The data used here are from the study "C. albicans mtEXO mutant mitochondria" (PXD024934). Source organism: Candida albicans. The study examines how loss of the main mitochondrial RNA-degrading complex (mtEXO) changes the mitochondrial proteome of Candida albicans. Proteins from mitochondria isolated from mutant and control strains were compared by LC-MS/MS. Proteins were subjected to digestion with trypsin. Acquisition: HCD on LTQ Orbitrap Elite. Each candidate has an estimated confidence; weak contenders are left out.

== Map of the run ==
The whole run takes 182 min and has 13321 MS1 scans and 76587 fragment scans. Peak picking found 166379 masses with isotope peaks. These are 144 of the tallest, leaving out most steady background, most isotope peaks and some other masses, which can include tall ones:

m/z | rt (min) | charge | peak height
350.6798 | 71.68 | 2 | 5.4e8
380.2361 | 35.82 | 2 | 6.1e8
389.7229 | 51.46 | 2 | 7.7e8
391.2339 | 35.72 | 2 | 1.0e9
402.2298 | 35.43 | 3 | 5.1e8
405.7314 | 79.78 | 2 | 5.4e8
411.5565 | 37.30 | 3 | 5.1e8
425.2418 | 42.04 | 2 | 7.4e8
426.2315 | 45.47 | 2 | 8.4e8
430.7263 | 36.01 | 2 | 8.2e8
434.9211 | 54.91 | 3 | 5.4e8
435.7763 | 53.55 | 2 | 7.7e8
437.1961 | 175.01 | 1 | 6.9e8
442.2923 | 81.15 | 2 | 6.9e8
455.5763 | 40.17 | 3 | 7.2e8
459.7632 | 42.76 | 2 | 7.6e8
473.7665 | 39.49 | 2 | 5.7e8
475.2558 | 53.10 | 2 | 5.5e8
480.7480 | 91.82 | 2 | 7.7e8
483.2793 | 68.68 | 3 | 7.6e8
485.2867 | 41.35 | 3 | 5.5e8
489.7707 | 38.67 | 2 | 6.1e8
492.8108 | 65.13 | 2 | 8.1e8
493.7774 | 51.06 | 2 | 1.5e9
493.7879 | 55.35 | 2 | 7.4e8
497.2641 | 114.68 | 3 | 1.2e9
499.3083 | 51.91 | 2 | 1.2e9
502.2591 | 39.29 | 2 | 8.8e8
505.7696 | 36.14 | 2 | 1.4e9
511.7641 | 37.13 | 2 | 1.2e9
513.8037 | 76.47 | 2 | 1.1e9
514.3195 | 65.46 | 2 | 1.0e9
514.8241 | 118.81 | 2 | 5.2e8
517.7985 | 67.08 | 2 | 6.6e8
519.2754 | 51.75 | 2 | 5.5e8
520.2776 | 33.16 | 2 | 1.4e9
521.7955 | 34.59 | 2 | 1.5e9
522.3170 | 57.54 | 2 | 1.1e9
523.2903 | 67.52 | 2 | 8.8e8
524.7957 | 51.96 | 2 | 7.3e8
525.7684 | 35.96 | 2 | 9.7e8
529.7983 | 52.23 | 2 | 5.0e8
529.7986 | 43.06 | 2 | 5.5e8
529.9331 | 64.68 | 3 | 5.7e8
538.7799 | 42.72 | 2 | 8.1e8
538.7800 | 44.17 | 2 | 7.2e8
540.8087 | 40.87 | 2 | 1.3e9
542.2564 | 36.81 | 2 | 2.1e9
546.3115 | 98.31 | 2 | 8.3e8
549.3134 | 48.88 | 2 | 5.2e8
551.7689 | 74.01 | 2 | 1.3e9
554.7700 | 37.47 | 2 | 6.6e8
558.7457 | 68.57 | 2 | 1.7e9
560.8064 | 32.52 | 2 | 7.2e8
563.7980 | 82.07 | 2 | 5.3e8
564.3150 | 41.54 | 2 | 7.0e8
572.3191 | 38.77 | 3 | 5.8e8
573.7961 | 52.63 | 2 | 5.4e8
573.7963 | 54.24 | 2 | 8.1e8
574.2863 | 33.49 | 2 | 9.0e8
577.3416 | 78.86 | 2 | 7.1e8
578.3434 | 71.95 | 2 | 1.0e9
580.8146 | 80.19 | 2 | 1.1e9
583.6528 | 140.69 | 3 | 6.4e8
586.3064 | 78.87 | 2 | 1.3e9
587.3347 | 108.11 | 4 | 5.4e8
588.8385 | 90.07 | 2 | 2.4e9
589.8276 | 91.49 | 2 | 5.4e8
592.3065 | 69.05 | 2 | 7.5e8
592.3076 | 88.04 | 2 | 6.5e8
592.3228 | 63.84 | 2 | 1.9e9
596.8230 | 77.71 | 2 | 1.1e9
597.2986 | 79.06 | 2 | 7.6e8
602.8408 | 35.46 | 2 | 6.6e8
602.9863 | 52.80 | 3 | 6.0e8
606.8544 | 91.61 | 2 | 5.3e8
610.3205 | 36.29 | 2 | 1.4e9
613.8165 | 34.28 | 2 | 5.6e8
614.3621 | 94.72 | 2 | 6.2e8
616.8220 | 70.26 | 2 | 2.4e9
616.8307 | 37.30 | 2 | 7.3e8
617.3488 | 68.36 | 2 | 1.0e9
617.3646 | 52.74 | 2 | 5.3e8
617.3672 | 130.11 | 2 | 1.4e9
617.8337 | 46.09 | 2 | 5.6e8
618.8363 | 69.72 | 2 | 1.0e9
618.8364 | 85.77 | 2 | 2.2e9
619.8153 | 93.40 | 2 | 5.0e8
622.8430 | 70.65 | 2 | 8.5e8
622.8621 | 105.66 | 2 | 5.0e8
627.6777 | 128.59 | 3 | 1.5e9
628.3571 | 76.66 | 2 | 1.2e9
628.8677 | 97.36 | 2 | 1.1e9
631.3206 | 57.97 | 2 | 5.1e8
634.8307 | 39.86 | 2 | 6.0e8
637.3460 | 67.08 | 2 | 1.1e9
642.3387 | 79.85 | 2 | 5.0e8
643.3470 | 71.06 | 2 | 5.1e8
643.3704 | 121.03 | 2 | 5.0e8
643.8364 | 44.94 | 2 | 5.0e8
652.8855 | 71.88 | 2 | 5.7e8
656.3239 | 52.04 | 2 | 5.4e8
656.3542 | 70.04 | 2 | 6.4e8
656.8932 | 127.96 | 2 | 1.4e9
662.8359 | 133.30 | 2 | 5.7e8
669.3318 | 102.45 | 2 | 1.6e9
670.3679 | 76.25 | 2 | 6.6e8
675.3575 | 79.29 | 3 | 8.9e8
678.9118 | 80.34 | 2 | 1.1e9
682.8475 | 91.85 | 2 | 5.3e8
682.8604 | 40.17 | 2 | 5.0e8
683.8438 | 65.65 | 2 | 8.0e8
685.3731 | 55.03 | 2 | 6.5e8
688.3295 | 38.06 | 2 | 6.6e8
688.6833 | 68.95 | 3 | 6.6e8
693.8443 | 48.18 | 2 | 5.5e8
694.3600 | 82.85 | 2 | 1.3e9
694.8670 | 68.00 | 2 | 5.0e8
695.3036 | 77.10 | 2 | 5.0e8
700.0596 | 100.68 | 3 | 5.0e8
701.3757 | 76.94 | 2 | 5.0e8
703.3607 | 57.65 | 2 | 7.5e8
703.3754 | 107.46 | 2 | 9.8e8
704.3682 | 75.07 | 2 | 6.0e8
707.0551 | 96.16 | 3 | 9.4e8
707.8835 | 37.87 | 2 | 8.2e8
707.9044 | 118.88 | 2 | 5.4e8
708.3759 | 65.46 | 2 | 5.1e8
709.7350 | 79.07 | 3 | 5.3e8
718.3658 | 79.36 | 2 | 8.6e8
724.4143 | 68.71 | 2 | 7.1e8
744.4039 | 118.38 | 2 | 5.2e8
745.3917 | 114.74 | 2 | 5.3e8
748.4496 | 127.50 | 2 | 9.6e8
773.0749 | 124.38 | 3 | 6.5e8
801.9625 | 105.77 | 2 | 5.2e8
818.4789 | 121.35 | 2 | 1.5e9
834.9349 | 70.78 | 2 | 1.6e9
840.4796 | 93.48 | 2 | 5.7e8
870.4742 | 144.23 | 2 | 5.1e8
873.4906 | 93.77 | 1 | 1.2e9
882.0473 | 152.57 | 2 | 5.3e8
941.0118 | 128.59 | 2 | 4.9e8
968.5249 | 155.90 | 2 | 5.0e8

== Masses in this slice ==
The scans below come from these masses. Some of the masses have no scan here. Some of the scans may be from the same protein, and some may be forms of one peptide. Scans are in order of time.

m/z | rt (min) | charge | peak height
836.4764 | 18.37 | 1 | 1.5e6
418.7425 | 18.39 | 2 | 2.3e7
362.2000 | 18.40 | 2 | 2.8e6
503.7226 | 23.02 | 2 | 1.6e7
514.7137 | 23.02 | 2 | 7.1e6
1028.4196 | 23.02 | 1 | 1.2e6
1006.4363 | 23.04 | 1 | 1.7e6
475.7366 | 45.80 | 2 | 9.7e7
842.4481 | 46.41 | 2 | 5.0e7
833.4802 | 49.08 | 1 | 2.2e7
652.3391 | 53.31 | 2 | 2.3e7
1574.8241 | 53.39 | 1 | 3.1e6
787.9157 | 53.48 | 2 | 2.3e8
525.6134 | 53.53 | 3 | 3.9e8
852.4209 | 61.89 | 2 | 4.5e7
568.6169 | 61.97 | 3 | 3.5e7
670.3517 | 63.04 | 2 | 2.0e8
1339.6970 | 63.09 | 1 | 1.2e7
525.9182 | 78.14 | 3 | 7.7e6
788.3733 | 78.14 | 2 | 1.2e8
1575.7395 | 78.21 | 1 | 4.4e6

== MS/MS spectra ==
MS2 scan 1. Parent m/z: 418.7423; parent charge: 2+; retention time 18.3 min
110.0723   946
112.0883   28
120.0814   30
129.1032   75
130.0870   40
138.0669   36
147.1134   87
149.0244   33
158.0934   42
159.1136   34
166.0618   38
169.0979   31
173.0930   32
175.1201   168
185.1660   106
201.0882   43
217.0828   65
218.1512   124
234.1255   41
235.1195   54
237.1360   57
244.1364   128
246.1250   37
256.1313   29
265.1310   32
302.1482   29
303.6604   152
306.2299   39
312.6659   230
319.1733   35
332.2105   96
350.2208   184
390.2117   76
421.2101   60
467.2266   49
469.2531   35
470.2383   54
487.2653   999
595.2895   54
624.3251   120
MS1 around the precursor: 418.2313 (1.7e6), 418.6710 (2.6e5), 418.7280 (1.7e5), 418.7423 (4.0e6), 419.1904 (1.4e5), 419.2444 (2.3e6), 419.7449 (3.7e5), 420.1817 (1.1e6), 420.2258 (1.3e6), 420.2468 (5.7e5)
Sequence: LVHPASGR - 0.99
Source protein: Adenylate kinase (ADK1, Q5A4Q1)
Peak annotations: imm. H 110.0723 | imm. R-NH3 112.0883 | y1-NH3 158.0934 | int PA 169.0979 | y1 175.1201 | a2 185.1660 | int HP 235.1195 | int VH 237.1360 | y5++ 244.1364 | int PAS 256.1313 | y3-NH3 302.1482 | y6-H2O++ 303.6604 | y6++ 312.6659 | y3 319.1733 | b3-H2O 332.2105 | b3 350.2208 | y4 390.2117 | y5-H2O 469.2531 | y5-NH3 470.2383 | y5 487.2653 | y6 624.3251

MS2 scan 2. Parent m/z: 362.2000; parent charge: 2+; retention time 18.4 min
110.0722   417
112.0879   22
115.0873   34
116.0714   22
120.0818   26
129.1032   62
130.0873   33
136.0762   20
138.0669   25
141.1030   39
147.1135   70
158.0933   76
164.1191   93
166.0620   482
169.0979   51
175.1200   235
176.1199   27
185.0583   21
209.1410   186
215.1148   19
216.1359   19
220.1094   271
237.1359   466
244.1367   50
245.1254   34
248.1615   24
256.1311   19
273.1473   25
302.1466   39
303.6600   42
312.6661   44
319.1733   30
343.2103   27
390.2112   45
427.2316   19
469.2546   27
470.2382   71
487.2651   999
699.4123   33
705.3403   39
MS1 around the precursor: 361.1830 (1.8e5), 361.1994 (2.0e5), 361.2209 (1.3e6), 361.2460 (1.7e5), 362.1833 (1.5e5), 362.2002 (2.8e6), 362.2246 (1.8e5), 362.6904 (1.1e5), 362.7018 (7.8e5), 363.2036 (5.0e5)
Against scan 1, the neutral mass is about 113.08 Da lighter. The two peak together, so the shorter may have broken off the longer in the ion source. Shared peaks include scan 1's y1, y3, y4, y5, y5++ and y6++. Shifted by that mass: scan 1's b3 to 237.1359 (b2 here).
Sequence: VHPASGR - 0.99
Source protein: Adenylate kinase (ADK1, Q5A4Q1)
Peak annotations: imm. H 110.0722 | imm. R-NH3 112.0879 | int PA-CO 141.1030 | y1-NH3 158.0933 | int PA 169.0979 | y1 175.1200 | a2 209.1410 | y2-NH3 215.1148 | b2 237.1359 | y5++ 244.1367 | int PAS 256.1311 | y3-NH3 302.1466 | y6-H2O++ 303.6600 | y6++ 312.6661 | y3 319.1733 | y4 390.2112 | y5-H2O 469.2546 | y5-NH3 470.2382 | y5 487.2651

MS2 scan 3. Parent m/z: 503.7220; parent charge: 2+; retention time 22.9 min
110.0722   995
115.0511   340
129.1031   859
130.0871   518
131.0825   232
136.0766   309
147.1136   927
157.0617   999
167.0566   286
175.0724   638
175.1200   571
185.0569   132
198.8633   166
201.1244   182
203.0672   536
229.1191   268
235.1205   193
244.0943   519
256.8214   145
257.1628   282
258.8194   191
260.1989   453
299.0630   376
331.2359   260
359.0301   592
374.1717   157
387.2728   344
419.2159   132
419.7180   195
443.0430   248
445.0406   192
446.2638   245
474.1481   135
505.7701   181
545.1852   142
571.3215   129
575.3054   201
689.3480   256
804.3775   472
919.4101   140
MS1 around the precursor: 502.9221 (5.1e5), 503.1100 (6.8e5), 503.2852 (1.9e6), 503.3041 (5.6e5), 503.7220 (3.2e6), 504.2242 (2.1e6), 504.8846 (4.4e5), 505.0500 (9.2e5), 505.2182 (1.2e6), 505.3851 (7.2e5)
Sequence: SDDNEDALK - 0.99
Source protein: Adenylate kinase (ADK1, Q5A4Q1)
Peak annotations: y1-H2O 129.1031 | y1-NH3 130.0871 | y1 147.1136 | a2 175.0724 | b2-H2O 185.0569 | b2 203.0672 | y2 260.1989 | y3 331.2359 | y4 446.2638 | int DDNE 474.1481 | y5 575.3054 | y6 689.3480 | y7 804.3775 | y8 919.4101

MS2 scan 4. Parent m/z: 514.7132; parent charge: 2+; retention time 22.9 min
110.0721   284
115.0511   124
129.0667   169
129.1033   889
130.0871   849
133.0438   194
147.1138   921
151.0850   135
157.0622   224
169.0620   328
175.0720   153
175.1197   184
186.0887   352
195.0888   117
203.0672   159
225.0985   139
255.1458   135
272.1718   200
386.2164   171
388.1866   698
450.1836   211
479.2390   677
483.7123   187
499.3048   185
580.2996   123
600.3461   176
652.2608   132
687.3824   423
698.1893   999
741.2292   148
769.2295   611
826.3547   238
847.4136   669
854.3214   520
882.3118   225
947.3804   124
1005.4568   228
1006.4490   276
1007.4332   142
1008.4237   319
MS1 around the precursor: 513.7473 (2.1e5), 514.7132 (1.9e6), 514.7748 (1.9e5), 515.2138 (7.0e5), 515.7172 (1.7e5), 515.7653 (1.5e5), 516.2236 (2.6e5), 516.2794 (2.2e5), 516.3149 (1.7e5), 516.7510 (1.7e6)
Against scan 3, the neutral mass is about 21.98 Da heavier. The peaks in common include that scan's b2 and y1. Shifted by that mass: scan 3's y7 to 826.3547.
Sequence: SDDNEDALK, carrying a sodium ion in place of a proton (+21.982 Da) at an undetermined site - 0.90
Source protein: Adenylate kinase (ADK1, Q5A4Q1)
Peak annotations: y1-H2O 129.1033 | y1-NH3 130.0871 | y1 147.1138 | a2 175.0720 | b2 203.0672 | b6 698.1893 | a7 741.2292 | b7 769.2295 | y7 826.3547 | a8 854.3214 | b8 882.3118

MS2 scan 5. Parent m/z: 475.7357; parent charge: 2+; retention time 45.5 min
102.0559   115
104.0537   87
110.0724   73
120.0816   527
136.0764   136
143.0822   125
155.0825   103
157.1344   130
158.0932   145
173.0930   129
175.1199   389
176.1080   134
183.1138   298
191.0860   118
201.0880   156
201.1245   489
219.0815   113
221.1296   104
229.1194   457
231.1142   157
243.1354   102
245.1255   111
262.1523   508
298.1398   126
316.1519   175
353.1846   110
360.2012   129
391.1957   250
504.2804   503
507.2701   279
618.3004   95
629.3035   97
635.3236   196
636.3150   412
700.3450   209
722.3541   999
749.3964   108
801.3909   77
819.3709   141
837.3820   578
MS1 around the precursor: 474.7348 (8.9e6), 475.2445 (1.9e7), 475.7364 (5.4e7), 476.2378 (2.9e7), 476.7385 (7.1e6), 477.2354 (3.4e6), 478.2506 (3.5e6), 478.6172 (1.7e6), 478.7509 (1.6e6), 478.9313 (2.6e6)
Sequence: LDSMLESR - 0.99
Source protein: Adenylate kinase (ADK1, Q5A4Q1)
Peak annotations: imm. E 102.0559 | imm. M 104.0537 | y1-NH3 158.0932 | y1 175.1199 | int SM-CO 191.0860 | a2 201.1245 | int SM 219.0815 | b2 229.1194 | int LE 243.1354 | y2-NH3 245.1255 | y2 262.1523 | b3-H2O 298.1398 | b3 316.1519 | y3 391.1957 | y4 504.2804 | y5-NH3 618.3004 | y5 635.3236 | y6 722.3541 | y7-H2O 819.3709 | y7 837.3820
Apparently also in the isolation window: EAIEFANR (2+, m/z 475.24): b2 201.0880 | y3 360.2012 | y4 507.2701 | y5 636.3150 | y6 749.3964

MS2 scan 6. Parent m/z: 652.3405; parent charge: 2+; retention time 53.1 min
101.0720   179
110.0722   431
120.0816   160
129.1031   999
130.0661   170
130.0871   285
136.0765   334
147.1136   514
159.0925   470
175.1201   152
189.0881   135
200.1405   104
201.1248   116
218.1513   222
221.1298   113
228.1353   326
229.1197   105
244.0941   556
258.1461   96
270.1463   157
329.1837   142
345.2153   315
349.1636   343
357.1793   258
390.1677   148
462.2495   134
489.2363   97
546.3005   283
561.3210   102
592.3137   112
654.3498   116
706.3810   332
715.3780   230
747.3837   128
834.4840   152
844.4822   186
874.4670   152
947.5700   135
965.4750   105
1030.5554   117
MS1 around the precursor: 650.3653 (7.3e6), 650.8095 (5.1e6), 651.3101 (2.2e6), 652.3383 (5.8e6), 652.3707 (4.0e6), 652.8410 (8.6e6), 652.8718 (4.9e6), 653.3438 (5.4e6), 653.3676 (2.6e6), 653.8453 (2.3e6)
Sequence: WSGVDASQKPTK - 0.65
Source protein: Adenylate kinase (ADK1, Q5A4Q1), if the peptide is right
Peak annotations: imm. Q 101.0720 | y1-H2O 129.1031 | y1-NH3 130.0871 | y1 147.1136 | imm. W 159.0925 | y3 345.2153 | y8 874.4670 | y10 1030.5554

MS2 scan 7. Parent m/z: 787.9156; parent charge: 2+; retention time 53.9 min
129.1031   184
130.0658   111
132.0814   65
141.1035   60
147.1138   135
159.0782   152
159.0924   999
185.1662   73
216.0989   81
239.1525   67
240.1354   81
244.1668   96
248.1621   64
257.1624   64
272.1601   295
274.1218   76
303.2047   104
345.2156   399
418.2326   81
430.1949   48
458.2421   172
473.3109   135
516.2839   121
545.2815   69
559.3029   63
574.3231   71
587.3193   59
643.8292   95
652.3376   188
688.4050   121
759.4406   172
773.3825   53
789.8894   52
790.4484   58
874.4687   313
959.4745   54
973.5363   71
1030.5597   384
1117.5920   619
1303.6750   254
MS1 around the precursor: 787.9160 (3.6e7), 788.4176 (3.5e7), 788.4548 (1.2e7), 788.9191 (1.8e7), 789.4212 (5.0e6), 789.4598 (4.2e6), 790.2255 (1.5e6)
Sequence: TGIWSGVDASQKPTK - 0.99
Source protein: Adenylate kinase (ADK1, Q5A4Q1)
Peak annotations: y1-H2O 129.1031 | y1 147.1138 | b2 159.0782 | imm. W 159.0924 | int SQ 216.0989 | a3 244.1668 | y2 248.1621 | int QK 257.1624 | b3 272.1601 | int WS 274.1218 | y3 345.2156 | b4 458.2421 | y4 473.3109 | b5 545.2815 | y11++ 559.3029 | y12-NH3++ 643.8292 | y12++ 652.3376 | y6 688.4050 | y7 759.4406 | y8 874.4687 | y9 973.5363 | y10 1030.5597 | y11 1117.5920 | y12 1303.6750

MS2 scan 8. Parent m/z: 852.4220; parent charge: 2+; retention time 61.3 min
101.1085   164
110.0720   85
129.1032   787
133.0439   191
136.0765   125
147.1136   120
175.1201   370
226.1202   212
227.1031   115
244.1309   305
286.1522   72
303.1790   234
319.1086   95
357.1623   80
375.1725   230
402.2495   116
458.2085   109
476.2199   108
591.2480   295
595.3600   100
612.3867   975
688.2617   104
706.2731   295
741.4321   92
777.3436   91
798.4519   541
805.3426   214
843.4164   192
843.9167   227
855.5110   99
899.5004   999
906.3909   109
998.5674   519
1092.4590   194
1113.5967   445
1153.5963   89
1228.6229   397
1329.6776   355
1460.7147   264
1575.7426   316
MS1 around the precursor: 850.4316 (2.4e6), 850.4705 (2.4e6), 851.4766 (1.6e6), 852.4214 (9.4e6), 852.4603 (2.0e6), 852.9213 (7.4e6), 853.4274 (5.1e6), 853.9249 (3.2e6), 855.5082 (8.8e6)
Sequence: KDMTDDVTGEPLVQR - 0.99
Source protein: Adenylate kinase (ADK1, Q5A4Q1)
Peak annotations: a1 101.1085 | y1 175.1201 | b2-H2O 226.1202 | b2-NH3 227.1031 | b2 244.1309 | y2-NH3 286.1522 | y2 303.1790 | b3-H2O 357.1623 | b3 375.1725 | y3 402.2495 | b4-H2O 458.2085 | b4 476.2199 | b5 591.2480 | y5-NH3 595.3600 | y5 612.3867 | b6-H2O 688.2617 | b6 706.2731 | y6 741.4321 | y7 798.4519 | b7 805.3426 | p-H2O++ 843.4164 | p-NH3++ 843.9167 | y8 899.5004 | b8 906.3909 | y9 998.5674 | b10 1092.4590 | y10 1113.5967 | y11 1228.6229 | y12 1329.6776 | y13 1460.7147 | y14 1575.7426

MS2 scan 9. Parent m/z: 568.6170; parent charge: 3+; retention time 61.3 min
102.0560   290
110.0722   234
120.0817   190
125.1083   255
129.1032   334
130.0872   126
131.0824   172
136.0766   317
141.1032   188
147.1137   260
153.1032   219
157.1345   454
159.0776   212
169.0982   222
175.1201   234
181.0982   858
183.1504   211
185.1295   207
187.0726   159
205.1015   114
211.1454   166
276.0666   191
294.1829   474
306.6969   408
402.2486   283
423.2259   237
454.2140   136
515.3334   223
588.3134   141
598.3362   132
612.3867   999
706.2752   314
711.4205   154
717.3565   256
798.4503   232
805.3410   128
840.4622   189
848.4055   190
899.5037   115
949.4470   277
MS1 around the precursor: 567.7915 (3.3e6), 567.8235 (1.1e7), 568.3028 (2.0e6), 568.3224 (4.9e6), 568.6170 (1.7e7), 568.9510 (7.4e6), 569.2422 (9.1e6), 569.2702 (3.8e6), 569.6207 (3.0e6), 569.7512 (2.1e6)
The same neutral mass as scan 8, at another charge and at about the same time. Shared peaks include that scan's b6, b7, y1, y3, y5, y7 and y8.
Sequence: KDMTDDVTGEPLVQR - 0.99
Source protein: Adenylate kinase (ADK1, Q5A4Q1)
Peak annotations: imm. E 102.0560 | y1 175.1201 | y5++ 306.6969 | y3 402.2486 | y4 515.3334 | y5 612.3867 | b6 706.2752 | y7 798.4503 | b7 805.3410 | y8 899.5037

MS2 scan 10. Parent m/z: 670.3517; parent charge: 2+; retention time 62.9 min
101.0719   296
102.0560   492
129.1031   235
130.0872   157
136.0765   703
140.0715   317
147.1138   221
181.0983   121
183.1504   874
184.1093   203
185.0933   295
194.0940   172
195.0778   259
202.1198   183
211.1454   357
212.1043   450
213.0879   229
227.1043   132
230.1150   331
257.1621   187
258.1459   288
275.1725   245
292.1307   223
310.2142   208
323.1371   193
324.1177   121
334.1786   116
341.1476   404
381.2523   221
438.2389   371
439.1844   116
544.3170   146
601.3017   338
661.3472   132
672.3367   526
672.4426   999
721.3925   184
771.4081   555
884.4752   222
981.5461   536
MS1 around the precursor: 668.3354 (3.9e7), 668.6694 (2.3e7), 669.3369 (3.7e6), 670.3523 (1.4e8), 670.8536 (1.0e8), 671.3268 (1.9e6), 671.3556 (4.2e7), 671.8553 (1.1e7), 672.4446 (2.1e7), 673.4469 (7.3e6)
Sequence: QTEPIVAYYQK - 0.99
Source protein: Adenylate kinase (ADK1, Q5A4Q1)
Peak annotations: a1 101.0719 | imm. E 102.0560 | y1-H2O 129.1031 | y1-NH3 130.0872 | imm. Y 136.0765 | y1 147.1138 | int PI-CO 183.1504 | a2 202.1198 | int PI 211.1454 | b2-H2O 212.1043 | b2-NH3 213.0879 | int EP 227.1043 | b2 230.1150 | y2-H2O 257.1621 | y2-NH3 258.1459 | y2 275.1725 | int YQ 292.1307 | int PIV 310.2142 | int VAY 334.1786 | b3-H2O 341.1476 | int PIVA 381.2523 | y3 438.2389 | b4-NH3 439.1844 | int PIVAY 544.3170 | y4 601.3017 | p-H2O++ 661.3472 | y5 672.3367 | b7-H2O 721.3925 | y6 771.4081 | y8 981.5461

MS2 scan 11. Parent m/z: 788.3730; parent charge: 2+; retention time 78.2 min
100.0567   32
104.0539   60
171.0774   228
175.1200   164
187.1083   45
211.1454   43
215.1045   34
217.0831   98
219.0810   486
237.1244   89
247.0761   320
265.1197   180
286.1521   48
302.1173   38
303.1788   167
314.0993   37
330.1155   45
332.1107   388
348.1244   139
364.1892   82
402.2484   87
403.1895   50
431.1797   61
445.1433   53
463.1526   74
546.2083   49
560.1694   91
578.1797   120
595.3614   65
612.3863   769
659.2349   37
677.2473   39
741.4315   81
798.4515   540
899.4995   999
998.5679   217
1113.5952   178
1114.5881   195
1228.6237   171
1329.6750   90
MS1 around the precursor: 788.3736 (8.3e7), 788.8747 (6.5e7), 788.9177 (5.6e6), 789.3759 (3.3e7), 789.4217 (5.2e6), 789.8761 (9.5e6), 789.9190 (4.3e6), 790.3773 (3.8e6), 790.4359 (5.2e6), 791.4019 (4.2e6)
Against scan 9, this peptide measures about 128.10 Da lighter. Shared peaks include that scan's y1, y3, y5, y7 and y8. Shifted by that mass: scan 9's b6 to 578.1797 (b5 here), b7 to 677.2473 (b6 here).
Sequence: DMTDDVTGEPLVQR - 0.99
Source protein: Adenylate kinase (ADK1, Q5A4Q1)
Peak annotations: imm. M 104.0539 | y1 175.1200 | int DV-CO 187.1083 | int PL 211.1454 | int DV 215.1045 | int TD 217.0831 | a2 219.0810 | b2 247.0761 | y2-NH3 286.1521 | y2 303.1788 | int TDD-H2O 314.0993 | b3-H2O 330.1155 | int TDD 332.1107 | b3 348.1244 | y3 402.2484 | int TDDV 431.1797 | b4-H2O 445.1433 | b4 463.1526 | b5-H2O 560.1694 | b5 578.1797 | y5-NH3 595.3614 | y5 612.3863 | b6-H2O 659.2349 | b6 677.2473 | y6 741.4315 | y7 798.4515 | y8 899.4995 | y9 998.5679 | y10 1113.5952 | y11 1228.6237 | y12 1329.6750

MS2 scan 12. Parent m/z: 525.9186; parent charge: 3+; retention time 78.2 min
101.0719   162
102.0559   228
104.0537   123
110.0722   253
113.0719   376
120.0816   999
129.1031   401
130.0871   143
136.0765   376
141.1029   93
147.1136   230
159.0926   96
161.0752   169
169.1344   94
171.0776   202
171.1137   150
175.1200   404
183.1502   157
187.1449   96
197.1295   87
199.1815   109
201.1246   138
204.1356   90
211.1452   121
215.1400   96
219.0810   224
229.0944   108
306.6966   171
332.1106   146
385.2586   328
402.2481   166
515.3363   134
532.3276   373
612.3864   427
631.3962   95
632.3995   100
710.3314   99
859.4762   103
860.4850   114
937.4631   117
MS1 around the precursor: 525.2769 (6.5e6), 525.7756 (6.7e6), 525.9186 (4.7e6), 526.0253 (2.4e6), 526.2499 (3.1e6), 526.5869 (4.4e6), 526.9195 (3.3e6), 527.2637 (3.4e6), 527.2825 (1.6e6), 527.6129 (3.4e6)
The same neutral mass as scan 11, in a different charge state and at about the same time. Shared peaks include that scan's y1, y3 and y5.
Sequence: DMTDDVTGEPLVQR - 0.90
Source protein: Adenylate kinase (ADK1, Q5A4Q1)
Peak annotations: imm. Q 101.0719 | imm. E 102.0559 | imm. M 104.0537 | y1 175.1200 | a2 219.0810 | y5++ 306.6966 | int TDD 332.1106 | y3 402.2481 | y4 515.3363 | y5 612.3864

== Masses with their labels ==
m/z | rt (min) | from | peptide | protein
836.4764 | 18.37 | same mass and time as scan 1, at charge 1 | LVHPASGR | ADK1
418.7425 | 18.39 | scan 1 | LVHPASGR | ADK1
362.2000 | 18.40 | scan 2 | VHPASGR | ADK1
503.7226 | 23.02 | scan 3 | SDDNEDALK | ADK1
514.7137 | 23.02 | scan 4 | SDDNEDALK + a sodium ion in place of a proton (+21.982 Da) (site open) | ADK1
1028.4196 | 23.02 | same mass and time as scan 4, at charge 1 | SDDNEDALK plus a sodium ion in place of a proton (+21.982 Da), site not determined | ADK1
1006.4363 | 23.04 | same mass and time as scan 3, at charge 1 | SDDNEDALK | ADK1
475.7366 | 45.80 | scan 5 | LDSMLESR | ADK1
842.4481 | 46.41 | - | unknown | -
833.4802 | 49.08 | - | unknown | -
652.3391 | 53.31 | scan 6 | WSGVDASQKPTK (uncertain) | ADK1, if the peptide is right
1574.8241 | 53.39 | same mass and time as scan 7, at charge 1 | TGIWSGVDASQKPTK | ADK1
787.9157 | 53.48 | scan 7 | TGIWSGVDASQKPTK | ADK1
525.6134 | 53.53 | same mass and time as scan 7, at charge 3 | TGIWSGVDASQKPTK | ADK1
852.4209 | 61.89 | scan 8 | KDMTDDVTGEPLVQR | ADK1
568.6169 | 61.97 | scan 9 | KDMTDDVTGEPLVQR | ADK1
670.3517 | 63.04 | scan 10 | QTEPIVAYYQK | ADK1
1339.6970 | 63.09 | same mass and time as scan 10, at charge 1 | QTEPIVAYYQK | ADK1
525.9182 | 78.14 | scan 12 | DMTDDVTGEPLVQR | ADK1
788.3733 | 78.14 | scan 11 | DMTDDVTGEPLVQR | ADK1
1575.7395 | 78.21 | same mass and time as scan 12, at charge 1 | DMTDDVTGEPLVQR | ADK1

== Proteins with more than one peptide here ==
- Scans 1, 2, 3, 4, 5, 7, 8, 9, 10, 11 and 12: 8 peptides of Adenylate kinase (ADK1, Q5A4Q1). These scans cover residues 130-137, 162-169, 180-203 and 212-237 of its 249 residues. Scan 6 may belong here too.